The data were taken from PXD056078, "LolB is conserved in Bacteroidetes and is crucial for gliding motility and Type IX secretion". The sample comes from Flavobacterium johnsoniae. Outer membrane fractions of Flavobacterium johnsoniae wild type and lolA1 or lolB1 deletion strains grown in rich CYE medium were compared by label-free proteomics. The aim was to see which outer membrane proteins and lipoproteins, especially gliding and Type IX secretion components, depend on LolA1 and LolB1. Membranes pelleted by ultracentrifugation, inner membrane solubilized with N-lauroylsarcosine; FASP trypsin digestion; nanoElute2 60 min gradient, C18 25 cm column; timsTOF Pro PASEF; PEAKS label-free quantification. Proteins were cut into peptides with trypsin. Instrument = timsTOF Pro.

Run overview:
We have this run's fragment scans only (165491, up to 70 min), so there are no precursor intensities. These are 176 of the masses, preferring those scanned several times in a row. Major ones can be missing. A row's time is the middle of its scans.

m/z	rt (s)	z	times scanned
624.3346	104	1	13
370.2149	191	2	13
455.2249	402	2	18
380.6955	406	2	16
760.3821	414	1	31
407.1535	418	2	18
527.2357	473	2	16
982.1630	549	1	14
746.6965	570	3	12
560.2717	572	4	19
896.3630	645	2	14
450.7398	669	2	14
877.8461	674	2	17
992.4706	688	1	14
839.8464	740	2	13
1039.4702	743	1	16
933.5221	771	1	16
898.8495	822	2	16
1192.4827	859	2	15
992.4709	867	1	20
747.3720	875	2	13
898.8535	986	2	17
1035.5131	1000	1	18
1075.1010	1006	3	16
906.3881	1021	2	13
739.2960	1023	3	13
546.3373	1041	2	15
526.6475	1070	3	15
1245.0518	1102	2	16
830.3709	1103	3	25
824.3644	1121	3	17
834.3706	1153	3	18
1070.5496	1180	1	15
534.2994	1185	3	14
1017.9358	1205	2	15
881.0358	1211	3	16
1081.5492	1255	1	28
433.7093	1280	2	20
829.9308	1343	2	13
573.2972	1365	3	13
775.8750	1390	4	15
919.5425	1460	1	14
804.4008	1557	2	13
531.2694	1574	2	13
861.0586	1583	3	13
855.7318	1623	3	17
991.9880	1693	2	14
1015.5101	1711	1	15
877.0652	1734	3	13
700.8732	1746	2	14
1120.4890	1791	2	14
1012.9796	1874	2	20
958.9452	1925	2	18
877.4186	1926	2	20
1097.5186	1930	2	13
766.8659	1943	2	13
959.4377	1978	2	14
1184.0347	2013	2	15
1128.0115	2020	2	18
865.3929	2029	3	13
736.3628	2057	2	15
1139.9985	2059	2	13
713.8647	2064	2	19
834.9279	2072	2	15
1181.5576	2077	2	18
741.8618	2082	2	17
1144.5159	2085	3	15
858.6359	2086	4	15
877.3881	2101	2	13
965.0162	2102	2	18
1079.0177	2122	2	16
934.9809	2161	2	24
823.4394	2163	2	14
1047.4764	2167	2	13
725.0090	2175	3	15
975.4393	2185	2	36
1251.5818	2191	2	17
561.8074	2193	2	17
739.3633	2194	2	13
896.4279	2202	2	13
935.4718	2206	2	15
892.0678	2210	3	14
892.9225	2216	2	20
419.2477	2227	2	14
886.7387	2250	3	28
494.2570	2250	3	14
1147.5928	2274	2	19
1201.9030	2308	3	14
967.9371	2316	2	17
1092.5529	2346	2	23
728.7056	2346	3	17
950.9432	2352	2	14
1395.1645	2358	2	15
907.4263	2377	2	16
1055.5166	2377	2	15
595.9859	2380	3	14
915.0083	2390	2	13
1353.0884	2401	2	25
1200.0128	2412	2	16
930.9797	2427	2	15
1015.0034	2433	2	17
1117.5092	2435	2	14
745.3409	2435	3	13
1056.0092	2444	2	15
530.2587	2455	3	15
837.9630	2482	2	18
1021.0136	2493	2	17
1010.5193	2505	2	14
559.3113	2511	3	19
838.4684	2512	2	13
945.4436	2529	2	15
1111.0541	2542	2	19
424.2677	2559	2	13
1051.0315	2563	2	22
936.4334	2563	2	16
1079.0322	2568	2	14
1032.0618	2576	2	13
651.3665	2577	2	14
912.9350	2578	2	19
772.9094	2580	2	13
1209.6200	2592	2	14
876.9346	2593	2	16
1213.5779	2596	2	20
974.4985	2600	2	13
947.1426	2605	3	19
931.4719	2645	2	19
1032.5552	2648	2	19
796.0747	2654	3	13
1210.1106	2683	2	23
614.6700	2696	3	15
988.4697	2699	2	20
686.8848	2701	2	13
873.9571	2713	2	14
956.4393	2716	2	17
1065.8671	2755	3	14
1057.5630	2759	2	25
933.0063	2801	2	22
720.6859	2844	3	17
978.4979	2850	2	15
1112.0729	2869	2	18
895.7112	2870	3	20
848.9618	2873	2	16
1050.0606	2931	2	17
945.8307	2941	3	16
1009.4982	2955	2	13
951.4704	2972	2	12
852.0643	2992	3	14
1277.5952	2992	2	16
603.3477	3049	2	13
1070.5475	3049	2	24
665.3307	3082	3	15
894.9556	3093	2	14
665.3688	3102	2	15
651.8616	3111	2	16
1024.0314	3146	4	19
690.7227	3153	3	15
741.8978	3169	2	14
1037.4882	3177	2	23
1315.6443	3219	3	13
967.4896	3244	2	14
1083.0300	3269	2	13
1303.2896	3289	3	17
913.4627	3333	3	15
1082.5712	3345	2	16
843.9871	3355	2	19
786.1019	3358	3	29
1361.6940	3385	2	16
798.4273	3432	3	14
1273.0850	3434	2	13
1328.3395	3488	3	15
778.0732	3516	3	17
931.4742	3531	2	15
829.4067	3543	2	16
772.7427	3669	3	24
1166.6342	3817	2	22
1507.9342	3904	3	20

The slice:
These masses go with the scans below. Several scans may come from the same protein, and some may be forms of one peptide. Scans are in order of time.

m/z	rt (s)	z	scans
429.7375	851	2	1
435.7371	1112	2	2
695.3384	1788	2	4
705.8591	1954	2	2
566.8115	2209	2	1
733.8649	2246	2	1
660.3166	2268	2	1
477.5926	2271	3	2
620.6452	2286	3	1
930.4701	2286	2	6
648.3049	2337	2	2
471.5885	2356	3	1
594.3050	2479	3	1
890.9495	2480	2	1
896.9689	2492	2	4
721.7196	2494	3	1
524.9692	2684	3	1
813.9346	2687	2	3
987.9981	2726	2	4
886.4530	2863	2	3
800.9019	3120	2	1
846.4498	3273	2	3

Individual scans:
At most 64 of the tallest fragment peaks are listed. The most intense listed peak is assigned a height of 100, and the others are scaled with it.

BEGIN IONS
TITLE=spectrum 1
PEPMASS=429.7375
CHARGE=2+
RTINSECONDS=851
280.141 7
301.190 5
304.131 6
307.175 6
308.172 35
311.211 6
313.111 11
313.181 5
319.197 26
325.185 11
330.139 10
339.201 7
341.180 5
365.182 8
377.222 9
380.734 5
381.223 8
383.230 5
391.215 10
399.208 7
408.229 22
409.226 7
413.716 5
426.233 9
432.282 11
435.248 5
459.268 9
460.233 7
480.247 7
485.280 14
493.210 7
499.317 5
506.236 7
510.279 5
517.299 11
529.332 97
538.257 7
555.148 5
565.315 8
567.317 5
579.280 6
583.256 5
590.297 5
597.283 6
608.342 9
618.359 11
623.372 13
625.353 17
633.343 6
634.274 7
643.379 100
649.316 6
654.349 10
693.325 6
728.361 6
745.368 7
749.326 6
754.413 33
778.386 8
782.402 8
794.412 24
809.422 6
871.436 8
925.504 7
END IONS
Annotated peaks:
y3: 319.20
y4: 432.28
y5: 529.33
y6: 643.38
b3: 330.14
y3-H2O: 301.19
y6-H2O++: 313.18
y7-NH3: 754.41
y7-H2O++: 377.22
b3-NH3: 313.11
internal-NPL: 325.19
internal-PLTA: 383.23
internal-NPLT: 426.23
Putative peptide: SQNPLTAK
Probability correct: 99%

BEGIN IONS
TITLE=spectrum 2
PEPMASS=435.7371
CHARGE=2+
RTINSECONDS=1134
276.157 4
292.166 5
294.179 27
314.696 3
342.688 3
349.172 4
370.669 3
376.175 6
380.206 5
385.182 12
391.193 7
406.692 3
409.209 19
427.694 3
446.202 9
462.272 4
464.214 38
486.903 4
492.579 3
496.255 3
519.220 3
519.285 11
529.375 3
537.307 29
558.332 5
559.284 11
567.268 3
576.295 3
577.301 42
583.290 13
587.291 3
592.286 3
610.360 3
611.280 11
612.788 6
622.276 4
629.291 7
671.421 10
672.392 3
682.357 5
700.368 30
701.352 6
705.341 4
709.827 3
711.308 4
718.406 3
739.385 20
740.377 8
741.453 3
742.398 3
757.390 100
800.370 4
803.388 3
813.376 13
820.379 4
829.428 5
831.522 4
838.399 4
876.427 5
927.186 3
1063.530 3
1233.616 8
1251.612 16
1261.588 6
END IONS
Annotated peaks:
y2: 294.18
y3: 409.21
y4: 537.31
y5: 700.37
y6: 757.39
b4: 462.27
b5: 577.30
y5-H2O: 682.36
y6-H2O: 739.39
b5-H2O: 559.28
internal-YK: 292.17
internal-GYKD: 464.21
Putative peptide: LGYKDFK
Probability correct: 98%

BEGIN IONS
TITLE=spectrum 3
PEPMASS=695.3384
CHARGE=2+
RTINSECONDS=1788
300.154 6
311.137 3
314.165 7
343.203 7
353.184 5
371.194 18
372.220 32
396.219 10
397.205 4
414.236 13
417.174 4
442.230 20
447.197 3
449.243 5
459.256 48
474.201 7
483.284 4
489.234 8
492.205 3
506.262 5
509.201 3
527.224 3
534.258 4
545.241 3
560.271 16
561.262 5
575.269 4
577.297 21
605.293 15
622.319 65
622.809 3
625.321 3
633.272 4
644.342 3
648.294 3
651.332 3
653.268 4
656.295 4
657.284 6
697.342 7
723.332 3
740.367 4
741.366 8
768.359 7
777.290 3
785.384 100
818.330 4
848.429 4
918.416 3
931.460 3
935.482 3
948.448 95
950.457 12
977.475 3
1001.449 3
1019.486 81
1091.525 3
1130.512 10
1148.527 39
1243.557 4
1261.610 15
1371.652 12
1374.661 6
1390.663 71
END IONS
Annotated peaks:
y3: 372.22
y4: 459.26
y5: 622.32
y6: 785.38
y7: 948.45
y8: 1019.49
y9: 1148.53
y10: 1261.61
b4: 371.19
b5: 442.23
b6: 605.29
b7: 768.36
b11: 1243.56
y9-H2O: 1130.51
b4-H2O: 353.18
a5: 414.24
a6: 577.30
a7: 740.37
internal-GLE: 300.15
Putative peptide: AGLEAYYYSPQK
Probability correct: 99%

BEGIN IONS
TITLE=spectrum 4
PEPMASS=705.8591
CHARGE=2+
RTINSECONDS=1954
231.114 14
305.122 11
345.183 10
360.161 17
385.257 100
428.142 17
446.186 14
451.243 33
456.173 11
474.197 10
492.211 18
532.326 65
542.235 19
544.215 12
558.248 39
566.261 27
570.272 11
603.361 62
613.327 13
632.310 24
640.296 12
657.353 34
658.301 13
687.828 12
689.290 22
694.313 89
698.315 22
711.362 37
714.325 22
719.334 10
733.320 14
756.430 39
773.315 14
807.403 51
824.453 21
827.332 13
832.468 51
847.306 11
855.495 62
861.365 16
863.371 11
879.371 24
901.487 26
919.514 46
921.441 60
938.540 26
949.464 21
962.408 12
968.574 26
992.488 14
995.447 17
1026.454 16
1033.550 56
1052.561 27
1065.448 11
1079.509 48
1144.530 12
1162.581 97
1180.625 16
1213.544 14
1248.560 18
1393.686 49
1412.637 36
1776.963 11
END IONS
Annotated peaks:
y3: 385.26
y4: 532.33
y5: 603.36
y7: 832.47
y8: 919.51
y9: 1033.55
y10: 1162.58
y11++: 632.31
b4: 492.21
b8: 879.37
b9: 1026.45
y8-H2O: 901.49
y8-H2O++: 451.24
b2-H2O: 231.11
b3-H2O: 360.16
b4-H2O: 474.20
b6-H2O: 689.29
b8-H2O: 861.37
Putative peptide: FTENSQTAFPLR
Probability correct: 99%

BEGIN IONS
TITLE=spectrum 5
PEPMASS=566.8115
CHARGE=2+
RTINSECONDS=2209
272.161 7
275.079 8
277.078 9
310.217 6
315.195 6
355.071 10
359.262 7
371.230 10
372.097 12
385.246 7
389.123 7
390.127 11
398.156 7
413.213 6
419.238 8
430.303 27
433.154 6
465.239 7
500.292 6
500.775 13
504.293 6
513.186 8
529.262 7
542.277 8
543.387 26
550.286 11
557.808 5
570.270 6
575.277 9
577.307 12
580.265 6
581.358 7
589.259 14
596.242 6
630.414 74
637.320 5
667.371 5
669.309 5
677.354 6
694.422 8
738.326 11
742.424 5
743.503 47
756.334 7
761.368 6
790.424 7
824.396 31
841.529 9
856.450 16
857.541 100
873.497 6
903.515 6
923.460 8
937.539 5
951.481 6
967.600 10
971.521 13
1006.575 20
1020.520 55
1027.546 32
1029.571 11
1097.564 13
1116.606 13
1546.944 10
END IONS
Annotated peaks: none made
Putative peptide: no reliable match
Some peaks fit a peptide that may have been co-isolated: NC[+57.0215]NLSLAVLK/2 at m/z 566.31, with b2 275.08, b3 389.12, y4 430.30, y5 543.39, y6 630.41, y7 743.50, y8 857.54

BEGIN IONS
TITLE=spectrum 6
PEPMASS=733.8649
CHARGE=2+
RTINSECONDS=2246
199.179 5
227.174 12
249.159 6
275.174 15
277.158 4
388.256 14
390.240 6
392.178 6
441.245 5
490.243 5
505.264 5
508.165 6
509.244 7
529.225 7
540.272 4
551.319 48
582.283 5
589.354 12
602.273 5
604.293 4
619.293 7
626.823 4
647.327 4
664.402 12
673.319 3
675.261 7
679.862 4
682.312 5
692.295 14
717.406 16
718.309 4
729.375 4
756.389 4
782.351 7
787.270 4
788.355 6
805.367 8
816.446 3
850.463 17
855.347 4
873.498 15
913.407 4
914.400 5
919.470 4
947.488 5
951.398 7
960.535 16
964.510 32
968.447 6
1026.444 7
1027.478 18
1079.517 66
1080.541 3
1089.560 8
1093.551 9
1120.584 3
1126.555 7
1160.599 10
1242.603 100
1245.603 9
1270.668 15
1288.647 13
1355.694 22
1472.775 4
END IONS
Annotated peaks:
y4: 490.24
y5: 619.29
y6: 782.35
y7: 913.41
b4: 441.25
y5-NH3: 602.27
Putative peptide: LNNVLMYEVEDK
Probability correct: 90%

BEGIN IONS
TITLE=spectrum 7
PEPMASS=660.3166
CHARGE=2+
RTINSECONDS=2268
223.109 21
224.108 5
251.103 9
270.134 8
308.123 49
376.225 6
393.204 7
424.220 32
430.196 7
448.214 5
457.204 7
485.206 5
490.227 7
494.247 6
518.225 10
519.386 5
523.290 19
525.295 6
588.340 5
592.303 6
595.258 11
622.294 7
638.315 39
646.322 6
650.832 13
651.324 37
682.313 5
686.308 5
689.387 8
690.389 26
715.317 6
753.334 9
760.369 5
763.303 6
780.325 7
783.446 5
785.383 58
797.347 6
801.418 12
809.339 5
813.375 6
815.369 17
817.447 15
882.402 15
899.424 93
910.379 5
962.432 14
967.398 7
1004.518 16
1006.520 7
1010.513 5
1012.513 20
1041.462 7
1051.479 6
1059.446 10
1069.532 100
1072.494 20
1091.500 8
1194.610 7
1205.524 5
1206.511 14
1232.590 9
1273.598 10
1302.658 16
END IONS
Annotated peaks:
y3: 424.22
y4: 523.29
y5: 638.32
y6: 785.38
y7: 899.42
y8: 1012.51
y9: 1069.53
y10: 1232.59
b2: 251.10
b3: 308.12
b6: 682.31
b7: 797.35
y7-NH3: 882.40
b5-NH3: 518.23
b7-NH3: 780.33
a2: 223.11
internal-LNFD: 490.23
Putative peptide: SYGLNFDVNYK
Probability correct: 99%

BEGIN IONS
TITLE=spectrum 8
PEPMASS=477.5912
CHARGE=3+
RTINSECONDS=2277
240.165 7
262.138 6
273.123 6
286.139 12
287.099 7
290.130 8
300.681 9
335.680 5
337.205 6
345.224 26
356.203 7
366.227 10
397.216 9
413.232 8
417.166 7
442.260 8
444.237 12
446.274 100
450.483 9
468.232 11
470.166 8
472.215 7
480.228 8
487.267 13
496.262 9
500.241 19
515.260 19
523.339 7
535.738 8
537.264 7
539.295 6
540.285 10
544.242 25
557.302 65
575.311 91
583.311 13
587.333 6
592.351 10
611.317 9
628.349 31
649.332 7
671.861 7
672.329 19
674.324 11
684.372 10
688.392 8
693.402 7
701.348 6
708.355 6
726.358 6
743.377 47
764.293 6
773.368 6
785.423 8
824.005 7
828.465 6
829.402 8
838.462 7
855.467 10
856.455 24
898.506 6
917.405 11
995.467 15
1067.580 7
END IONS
Annotated peaks:
y3: 345.22
y4: 446.27
y5: 575.31
y6: 688.39
b4: 515.26
b5: 628.35
b6: 743.38
b7: 856.46
y5-H2O: 557.30
y7-H2O: 785.42
y8-H2O: 898.51
y11-NH3++: 671.86
b5-NH3: 611.32
b6-NH3: 726.36
b7-H2O: 838.46
a4: 487.27
a7: 828.47
internal-EWLD: 544.24
Putative peptide: AKEWLDIETGLR
Probability correct: 99%

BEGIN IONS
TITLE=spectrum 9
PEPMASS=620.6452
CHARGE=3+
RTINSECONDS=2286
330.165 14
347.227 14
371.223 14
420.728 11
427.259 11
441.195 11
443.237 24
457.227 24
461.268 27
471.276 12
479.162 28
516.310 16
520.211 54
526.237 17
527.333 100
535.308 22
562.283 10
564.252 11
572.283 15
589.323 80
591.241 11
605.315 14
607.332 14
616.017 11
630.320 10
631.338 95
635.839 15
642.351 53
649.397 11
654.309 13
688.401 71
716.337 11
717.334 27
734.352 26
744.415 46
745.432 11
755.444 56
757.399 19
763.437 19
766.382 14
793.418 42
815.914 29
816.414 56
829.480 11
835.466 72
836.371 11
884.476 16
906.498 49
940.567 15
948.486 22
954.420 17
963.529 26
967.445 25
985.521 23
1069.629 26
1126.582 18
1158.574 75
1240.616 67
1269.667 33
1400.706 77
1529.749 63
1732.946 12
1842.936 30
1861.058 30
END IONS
Annotated peaks:
y3: 347.23
y4: 461.27
y5: 589.32
y6: 688.40
y7: 835.47
y8: 906.50
y9: 963.53
y10: 1126.58
b4: 520.21
b6: 734.35
b8: 954.42
y11-H2O++: 605.32
b6-H2O: 716.34
b6-NH3: 717.33
Putative peptide: NYNQITYGAFVQNTVK
Probability correct: 99%
Apparently also in the isolation window: DLTEMAEEGKLDPVVGR/3 at m/z 620.31, with b3 330.17, y6 642.35, y12 1269.67, y13 1400.71, y14 1529.75

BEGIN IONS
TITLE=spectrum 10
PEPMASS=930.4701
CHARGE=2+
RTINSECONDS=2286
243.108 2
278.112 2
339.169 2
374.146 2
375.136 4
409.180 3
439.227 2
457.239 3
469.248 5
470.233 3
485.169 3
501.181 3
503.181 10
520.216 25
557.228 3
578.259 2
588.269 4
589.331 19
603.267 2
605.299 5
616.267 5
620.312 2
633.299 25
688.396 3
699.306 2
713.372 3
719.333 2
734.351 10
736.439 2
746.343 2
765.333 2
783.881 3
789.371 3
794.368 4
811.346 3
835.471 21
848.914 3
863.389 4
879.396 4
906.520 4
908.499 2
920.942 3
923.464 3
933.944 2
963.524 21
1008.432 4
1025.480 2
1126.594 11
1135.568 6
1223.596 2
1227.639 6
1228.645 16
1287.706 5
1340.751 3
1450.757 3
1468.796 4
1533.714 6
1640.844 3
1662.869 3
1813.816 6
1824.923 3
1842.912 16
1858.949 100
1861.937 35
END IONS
The same neutral mass as scan 9, at another charge and at about the same time. Shared peaks include scan 9's b4, b6, y5, y6, y7, y9 and y10.
Annotated peaks:
y5: 589.33
y6: 688.40
y7: 835.47
y8: 906.52
y9: 963.52
y10: 1126.59
y11: 1227.64
y13: 1468.80
b2: 278.11
b4: 520.22
b5: 633.30
b6: 734.35
b9: 1025.48
y13-H2O: 1450.76
b3-H2O: 374.15
b3-NH3: 375.14
b4-NH3: 503.18
b5-NH3: 616.27
b7-H2O: 879.40
b9-NH3: 1008.43
internal-NQIT: 457.24
Putative peptide: NYNQITYGAFVQNTVK
Probability correct: 99%

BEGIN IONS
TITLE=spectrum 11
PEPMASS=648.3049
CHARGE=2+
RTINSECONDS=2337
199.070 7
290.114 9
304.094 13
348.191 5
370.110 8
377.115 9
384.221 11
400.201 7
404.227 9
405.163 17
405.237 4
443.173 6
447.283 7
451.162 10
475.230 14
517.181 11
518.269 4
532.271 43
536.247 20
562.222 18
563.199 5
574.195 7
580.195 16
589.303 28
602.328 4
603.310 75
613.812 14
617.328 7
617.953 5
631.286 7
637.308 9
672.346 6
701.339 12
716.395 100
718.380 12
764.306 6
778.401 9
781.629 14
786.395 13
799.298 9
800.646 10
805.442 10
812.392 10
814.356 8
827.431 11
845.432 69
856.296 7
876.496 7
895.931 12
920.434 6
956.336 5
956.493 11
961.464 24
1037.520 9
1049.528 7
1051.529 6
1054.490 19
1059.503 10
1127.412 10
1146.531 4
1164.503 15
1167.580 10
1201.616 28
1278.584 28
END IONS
Annotated peaks:
y4: 532.27
y5: 603.31
y6: 716.40
y7: 845.43
y9: 1049.53
b3: 304.09
b4: 451.16
y7-H2O: 827.43
y10-H2O: 1146.53
Putative peptide: MDGFELAEEVR
Probability correct: 99%

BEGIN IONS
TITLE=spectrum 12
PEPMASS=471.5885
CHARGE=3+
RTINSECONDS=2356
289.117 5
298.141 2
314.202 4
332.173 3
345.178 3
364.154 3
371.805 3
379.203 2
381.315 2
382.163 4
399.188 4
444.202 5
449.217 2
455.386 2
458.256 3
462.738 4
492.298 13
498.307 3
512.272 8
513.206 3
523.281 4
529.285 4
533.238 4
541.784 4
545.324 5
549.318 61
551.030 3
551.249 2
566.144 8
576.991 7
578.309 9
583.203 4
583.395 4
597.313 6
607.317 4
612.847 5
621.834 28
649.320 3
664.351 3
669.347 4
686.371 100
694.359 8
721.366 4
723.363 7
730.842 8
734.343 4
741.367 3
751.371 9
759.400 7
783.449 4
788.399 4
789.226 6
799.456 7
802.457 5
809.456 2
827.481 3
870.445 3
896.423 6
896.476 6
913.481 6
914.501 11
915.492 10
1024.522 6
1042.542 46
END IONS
Annotated peaks:
y3: 379.20
y4: 492.30
y5: 549.32
y6: 686.37
y7: 799.46
y9: 1042.54
y10++: 578.31
y11++: 621.83
y6-NH3: 669.35
y8-NH3: 896.48
y9-H2O: 1024.52
Putative peptide: GISIENLHGIGFR
Probability correct: 90%

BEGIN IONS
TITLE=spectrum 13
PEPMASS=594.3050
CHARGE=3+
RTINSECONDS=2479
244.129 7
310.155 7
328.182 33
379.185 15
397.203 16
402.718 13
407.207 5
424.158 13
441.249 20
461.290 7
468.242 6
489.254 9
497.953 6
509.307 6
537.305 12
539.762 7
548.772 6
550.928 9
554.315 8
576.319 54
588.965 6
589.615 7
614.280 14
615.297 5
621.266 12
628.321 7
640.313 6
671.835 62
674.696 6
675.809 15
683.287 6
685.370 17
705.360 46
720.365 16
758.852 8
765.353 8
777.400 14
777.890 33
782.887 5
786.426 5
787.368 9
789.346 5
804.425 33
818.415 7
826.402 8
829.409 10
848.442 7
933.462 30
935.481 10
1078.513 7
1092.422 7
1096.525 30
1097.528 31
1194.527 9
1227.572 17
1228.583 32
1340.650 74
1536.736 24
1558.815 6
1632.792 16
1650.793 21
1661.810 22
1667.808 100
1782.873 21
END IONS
Against scan 6, the neutral mass is about 314.18 Da heavier. Recurring here: that scan's b4. Moved by the same mass: that scan's y4 to 804.43 (y6 here), y5 to 933.46 (y7 here), y6 to 1096.53 (y8 here), y7 to 1227.57 (y9 here).
Annotated peaks:
y3: 461.29
y4: 576.32
y5: 705.36
y6: 804.43
y6++: 402.72
y7: 933.46
y8: 1096.53
y8++: 548.77
y9: 1227.57
y9++: 614.28
y10: 1340.65
y11++: 720.37
y12++: 777.40
y13: 1667.81
b4: 441.25
b6: 685.37
b7: 848.44
y6-H2O: 786.43
y8-H2O: 1078.51
y8-H2O++: 539.76
y12-NH3: 1536.74
y13-NH3: 1650.79
b5-NH3: 537.31
internal-DK: 244.13
y8 13C: 1097.53
Putative peptide: LNNVLMYEVEDKWK
Probability correct: 99%

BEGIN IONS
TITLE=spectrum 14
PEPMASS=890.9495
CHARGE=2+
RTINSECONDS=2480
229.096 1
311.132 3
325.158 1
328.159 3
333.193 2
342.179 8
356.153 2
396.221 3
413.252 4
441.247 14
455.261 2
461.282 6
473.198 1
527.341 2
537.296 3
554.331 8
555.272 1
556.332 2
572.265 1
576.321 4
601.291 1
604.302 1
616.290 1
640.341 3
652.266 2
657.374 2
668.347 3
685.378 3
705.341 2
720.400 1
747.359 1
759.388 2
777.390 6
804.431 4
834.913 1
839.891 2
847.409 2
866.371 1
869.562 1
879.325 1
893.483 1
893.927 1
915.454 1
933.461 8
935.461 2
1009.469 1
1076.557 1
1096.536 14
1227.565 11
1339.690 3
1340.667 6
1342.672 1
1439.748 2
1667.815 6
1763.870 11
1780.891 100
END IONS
Same neutral mass as scan 13, at another charge and at about the same time. The peaks in common include scan 13's y4, y6, y7, y8, y9, y10, y12++ and y13.
Annotated peaks:
y2: 333.19
y3: 461.28
y4: 576.32
y6: 804.43
y7: 933.46
y8: 1096.54
y9: 1227.57
y10: 1340.67
y11: 1439.75
y12++: 777.39
y13: 1667.82
b3: 342.18
b4: 441.25
b5: 554.33
b6: 685.38
b9: 1076.56
y7-H2O: 915.45
b5-NH3: 537.30
b6-NH3: 668.35
a4: 413.25
a6: 657.37
precursor: 1780.89
Putative peptide: LNNVLMYEVEDKWK
Probability correct: 99%

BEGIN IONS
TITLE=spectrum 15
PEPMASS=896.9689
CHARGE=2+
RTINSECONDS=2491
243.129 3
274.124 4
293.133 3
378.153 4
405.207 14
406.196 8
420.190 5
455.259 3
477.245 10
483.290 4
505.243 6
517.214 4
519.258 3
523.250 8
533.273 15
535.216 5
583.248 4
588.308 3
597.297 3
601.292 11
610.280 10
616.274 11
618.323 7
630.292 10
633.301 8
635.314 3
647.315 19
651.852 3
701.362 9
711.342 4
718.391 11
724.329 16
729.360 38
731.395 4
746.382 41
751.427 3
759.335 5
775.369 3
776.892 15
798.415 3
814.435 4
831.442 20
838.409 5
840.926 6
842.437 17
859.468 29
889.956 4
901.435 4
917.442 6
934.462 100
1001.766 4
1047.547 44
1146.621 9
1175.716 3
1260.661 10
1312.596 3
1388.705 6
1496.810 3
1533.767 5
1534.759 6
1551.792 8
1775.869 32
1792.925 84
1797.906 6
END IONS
Annotated peaks:
y4: 523.25
y5: 610.28
y6: 724.33
y8: 934.46
y9: 1047.55
y10: 1146.62
y11: 1260.66
y12: 1388.71
y13: 1551.79
b3: 405.21
b4: 533.27
b5: 647.32
b6: 746.38
b7: 859.47
y4-H2O: 505.24
y8-NH3: 917.44
y13-H2O: 1533.77
y13-NH3: 1534.76
b5-NH3: 630.29
b6-NH3: 729.36
b7-NH3: 842.44
a6: 718.39
precursor: 1792.93
internal-QYQ: 420.19
internal-QNVL: 455.26
Putative peptide: IQYQNVLPINSDFNK
Probability correct: 99%

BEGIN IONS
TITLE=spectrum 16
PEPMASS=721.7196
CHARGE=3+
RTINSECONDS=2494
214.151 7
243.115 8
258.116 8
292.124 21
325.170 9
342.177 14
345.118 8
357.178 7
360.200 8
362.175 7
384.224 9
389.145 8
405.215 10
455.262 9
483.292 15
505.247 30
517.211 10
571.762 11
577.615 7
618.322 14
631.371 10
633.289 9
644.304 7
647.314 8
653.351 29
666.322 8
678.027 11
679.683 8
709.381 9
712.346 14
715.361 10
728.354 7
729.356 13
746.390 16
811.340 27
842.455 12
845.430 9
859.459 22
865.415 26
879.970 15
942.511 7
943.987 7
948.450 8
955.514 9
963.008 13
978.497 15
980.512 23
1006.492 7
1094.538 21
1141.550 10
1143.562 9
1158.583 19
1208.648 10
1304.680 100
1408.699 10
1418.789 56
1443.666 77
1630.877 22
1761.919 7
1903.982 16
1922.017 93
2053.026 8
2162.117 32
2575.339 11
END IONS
Against scan 15, the neutral mass is about 370.21 Da heavier. The peaks in common include that scan's b3, b5, b6 and b7. Shifted by that mass: that scan's y5 to 980.51 (y8 here), y6 to 1094.54 (y9 here), y8 to 1304.68 (y11 here), y11 to 1630.88 (y14 here), y13 to 1922.02 (y16 here).
Annotated peaks:
y5: 631.37
y8: 980.51
y9: 1094.54
y11: 1304.68
y12++: 709.38
y14: 1630.88
y15++: 879.97
y16: 1922.02
b3: 405.22
b5: 647.31
b6: 746.39
b7: 859.46
y16-H2O: 1903.98
b6-NH3: 729.36
b7-NH3: 842.46
a2: 214.15
internal-QNV: 342.18
internal-QNVL: 455.26
Putative peptide: IQYQNVLPINSDFNKLEK
Probability correct: 99%

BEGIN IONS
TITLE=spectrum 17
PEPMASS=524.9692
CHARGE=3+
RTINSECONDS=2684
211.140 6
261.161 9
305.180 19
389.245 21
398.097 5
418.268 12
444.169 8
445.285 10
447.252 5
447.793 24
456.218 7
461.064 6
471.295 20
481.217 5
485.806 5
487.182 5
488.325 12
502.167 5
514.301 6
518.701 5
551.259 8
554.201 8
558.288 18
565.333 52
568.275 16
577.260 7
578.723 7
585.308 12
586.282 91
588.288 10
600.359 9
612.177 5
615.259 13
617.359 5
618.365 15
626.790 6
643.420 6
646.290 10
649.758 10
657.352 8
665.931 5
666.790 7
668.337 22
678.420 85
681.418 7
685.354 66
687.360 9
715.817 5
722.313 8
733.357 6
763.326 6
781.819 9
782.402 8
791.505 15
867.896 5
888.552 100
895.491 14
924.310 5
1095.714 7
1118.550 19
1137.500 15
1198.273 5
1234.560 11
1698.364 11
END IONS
Annotated peaks:
y3: 305.18
y4: 418.27
y5: 565.33
y6: 678.42
y7: 791.51
y8: 888.55
b5: 586.28
b6: 685.35
b7: 782.40
b8: 895.49
y9-NH3++: 485.81
y12-H2O++: 657.35
b5-H2O: 568.28
b6-NH3: 668.34
a5: 558.29
internal-IF: 261.16
internal-DNDV: 444.17
internal-PIIF: 471.30
Putative peptide: KIDNDVPIIFLSAK
Probability correct: 99%

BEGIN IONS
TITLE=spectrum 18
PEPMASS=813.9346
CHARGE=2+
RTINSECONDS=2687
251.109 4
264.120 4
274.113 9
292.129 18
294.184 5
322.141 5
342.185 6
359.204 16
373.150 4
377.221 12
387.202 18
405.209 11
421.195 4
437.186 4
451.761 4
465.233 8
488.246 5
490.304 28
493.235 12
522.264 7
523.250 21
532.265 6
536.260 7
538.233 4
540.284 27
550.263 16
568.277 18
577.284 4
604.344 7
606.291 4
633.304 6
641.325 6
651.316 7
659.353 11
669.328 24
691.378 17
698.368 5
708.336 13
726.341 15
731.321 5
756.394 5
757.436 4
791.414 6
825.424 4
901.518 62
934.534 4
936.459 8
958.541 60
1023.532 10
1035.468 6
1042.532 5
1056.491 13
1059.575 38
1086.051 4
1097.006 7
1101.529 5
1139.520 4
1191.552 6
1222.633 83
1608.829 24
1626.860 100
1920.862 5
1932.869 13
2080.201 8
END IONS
Annotated peaks:
y2: 294.18
y4: 490.30
y5: 604.34
y6: 691.38
y8: 901.52
y9: 958.54
y10: 1059.58
y11: 1222.63
b3: 292.13
b4: 405.21
b5: 568.28
b6: 669.33
b7: 726.34
b10: 1023.53
y12-H2O++: 659.35
b4-H2O: 387.20
b5-H2O: 550.26
b6-H2O: 651.32
b7-H2O: 708.34
a4: 377.22
a5: 540.28
precursor: 1626.86
internal-YTG: 322.14
internal-SIYT: 465.23
Putative peptide: FGSIYTGPISNPVFK
Probability correct: 99%

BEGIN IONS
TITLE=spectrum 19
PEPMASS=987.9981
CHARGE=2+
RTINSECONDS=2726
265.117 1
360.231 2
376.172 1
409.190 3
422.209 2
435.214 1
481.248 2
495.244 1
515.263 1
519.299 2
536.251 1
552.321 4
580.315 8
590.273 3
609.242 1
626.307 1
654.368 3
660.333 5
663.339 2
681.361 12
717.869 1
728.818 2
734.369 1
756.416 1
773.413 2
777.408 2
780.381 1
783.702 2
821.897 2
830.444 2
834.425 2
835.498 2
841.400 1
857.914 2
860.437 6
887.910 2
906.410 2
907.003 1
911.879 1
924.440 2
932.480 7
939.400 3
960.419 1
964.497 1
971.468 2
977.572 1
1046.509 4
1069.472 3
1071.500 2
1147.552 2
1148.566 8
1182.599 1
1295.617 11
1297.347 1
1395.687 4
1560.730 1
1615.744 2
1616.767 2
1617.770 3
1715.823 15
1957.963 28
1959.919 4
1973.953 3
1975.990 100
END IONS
Annotated peaks:
y6: 660.33
y7: 773.41
y8: 860.44
y10: 1046.51
y11: 1147.55
y13: 1395.69
y15: 1615.74
y16++: 857.91
b3: 360.23
b5: 580.32
b6: 681.36
b16: 1715.82
b6-H2O: 663.34
a5: 552.32
Putative peptide: LFVGYTFTDASIDNNGIK
Probability correct: 99%

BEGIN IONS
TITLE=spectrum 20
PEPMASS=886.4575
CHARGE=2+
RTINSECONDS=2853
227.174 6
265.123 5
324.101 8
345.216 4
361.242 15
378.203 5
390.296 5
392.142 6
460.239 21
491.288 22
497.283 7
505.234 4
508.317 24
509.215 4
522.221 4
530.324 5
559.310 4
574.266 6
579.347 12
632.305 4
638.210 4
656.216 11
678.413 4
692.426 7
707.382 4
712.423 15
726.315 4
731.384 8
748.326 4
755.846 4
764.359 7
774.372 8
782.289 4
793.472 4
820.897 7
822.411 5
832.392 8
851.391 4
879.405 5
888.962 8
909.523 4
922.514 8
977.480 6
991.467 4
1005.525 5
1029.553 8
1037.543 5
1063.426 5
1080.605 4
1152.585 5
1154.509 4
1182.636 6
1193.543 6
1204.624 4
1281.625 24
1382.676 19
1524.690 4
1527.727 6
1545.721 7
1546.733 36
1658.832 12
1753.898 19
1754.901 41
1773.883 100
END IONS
Annotated peaks:
y3: 361.24
y4: 508.32
y5: 579.35
y6: 692.43
y7: 793.47
y8: 922.51
y9: 1037.54
y10: 1152.59
y11: 1281.63
y12: 1382.68
y13: 1545.72
y14: 1658.83
b2: 227.17
b4: 491.29
b10: 1193.54
y11-H2O++: 632.31
y13-H2O: 1527.73
y13-H2O++: 764.36
y14-H2O++: 820.90
internal-LYT: 378.20
Putative peptide: ILYTEDDETLAFLTK
Probability correct: 99%

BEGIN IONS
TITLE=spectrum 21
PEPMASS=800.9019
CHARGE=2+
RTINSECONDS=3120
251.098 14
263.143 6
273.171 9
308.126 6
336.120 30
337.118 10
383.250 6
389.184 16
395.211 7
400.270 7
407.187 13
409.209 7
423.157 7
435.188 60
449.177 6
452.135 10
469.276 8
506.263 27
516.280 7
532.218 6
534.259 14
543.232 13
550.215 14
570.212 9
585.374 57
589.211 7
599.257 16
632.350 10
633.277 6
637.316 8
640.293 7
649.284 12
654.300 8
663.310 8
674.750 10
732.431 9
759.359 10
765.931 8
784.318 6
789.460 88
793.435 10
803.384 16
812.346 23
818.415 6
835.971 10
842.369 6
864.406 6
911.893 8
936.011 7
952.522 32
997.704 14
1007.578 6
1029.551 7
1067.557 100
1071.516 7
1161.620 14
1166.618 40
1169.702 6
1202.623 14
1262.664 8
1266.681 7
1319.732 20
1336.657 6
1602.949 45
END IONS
Annotated peaks:
y5: 585.37
y6: 732.43
y7: 789.46
y8: 952.52
y9: 1067.56
y10: 1166.62
b3: 336.12
b4: 435.19
b5: 534.26
b6: 649.28
b7: 812.35
a3: 308.13
a5: 506.26
Putative peptide: GDYVVDYGFSLLPR
Probability correct: 99%

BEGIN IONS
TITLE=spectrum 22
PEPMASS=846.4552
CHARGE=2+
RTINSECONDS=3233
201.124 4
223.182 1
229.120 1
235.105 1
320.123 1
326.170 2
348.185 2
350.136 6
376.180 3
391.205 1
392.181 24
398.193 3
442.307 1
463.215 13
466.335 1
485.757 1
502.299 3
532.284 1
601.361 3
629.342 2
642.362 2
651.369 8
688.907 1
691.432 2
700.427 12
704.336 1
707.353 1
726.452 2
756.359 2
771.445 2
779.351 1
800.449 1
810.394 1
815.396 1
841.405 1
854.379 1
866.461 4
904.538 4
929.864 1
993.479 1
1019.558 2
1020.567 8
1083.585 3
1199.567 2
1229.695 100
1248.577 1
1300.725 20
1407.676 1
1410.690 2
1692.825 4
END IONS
Annotated peaks:
y5: 502.30
y6: 601.36
y7: 700.43
y9: 904.54
y10: 1019.56
y12: 1229.70
y13: 1300.73
b2: 229.12
b3: 392.18
b4: 463.22
y13-NH3++: 642.36
a2: 201.12
internal-DGF: 320.12
internal-PLD: 326.17
Putative peptide: DIYAPLDGFVVNAGIK
Probability correct: 99%

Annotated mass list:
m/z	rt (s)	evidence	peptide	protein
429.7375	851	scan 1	SQNPLTAK	TonB-dependent receptor, plug (A5FFB9)
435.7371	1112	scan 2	LGYKDFK	TonB-dependent receptor, plug (A5FFB9)
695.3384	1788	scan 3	AGLEAYYYSPQK	TonB-dependent receptor, plug (A5FFB9)
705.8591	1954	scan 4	FTENSQTAFPLR	TonB-dependent receptor, plug (A5FFB9)
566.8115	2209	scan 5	unknown	-
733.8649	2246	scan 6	LNNVLMYEVEDK	TonB-dependent receptor, plug (A5FFB9)
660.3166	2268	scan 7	SYGLNFDVNYK	TonB-dependent receptor, plug (A5FFB9)
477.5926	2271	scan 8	AKEWLDIETGLR	TonB-dependent receptor, plug (A5FFB9)
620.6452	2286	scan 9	NYNQITYGAFVQNTVK	TonB-dependent receptor, plug (A5FFB9)
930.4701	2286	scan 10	NYNQITYGAFVQNTVK	TonB-dependent receptor, plug (A5FFB9)
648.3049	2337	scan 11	MDGFELAEEVR	DNA-binding response regulator, OmpR family, contains REC and winged-helix (WHTH) domain (A0A1M5JIF4)
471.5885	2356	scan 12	GISIENLHGIGFR	DNA-binding response regulator, OmpR family, contains REC and winged-helix (WHTH) domain (A0A1M5JIF4)
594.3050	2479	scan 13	LNNVLMYEVEDKWK	TonB-dependent receptor, plug (A5FFB9)
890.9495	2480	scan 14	LNNVLMYEVEDKWK	TonB-dependent receptor, plug (A5FFB9)
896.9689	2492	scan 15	IQYQNVLPINSDFNK	TonB-dependent receptor, plug (A5FFB9)
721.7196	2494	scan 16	IQYQNVLPINSDFNKLEK	TonB-dependent receptor, plug (A5FFB9)
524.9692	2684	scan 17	KIDNDVPIIFLSAK	DNA-binding response regulator, OmpR family, contains REC and winged-helix (WHTH) domain (A0A1M5JIF4)
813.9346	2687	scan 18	FGSIYTGPISNPVFK	TonB-dependent receptor, plug (A5FFB9)
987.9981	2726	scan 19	LFVGYTFTDASIDNNGIK	TonB-dependent receptor, plug (A5FFB9)
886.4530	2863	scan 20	ILYTEDDETLAFLTK	DNA-binding response regulator, OmpR family, contains REC and winged-helix (WHTH) domain (A0A1M5JIF4)
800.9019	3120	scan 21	GDYVVDYGFSLLPR	TonB-dependent receptor, plug (A5FFB9)
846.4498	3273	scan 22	DIYAPLDGFVVNAGIK	TonB-dependent receptor, plug (A5FFB9)

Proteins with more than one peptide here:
- Scans 1, 2, 3, 4, 6, 7, 8, 9, 10, 13, 14, 15, 16, 18, 19, 21 and 22: 15 peptides of TonB-dependent receptor, plug (Fjoh_3092, A5FFB9). These scans cover residues 423-476, 510-538, 592-624, 627-652 and 693-723 of its 726 residues.
- Scans 11, 12, 17 and 20: 4 peptides of DNA-binding response regulator, OmpR family, contains REC and winged-helix (WHTH) domain (SAMN05444388_102548, A0A1M5JIF4). These scans cover residues 6-20, 60-84 and 212-224 of its 228 residues.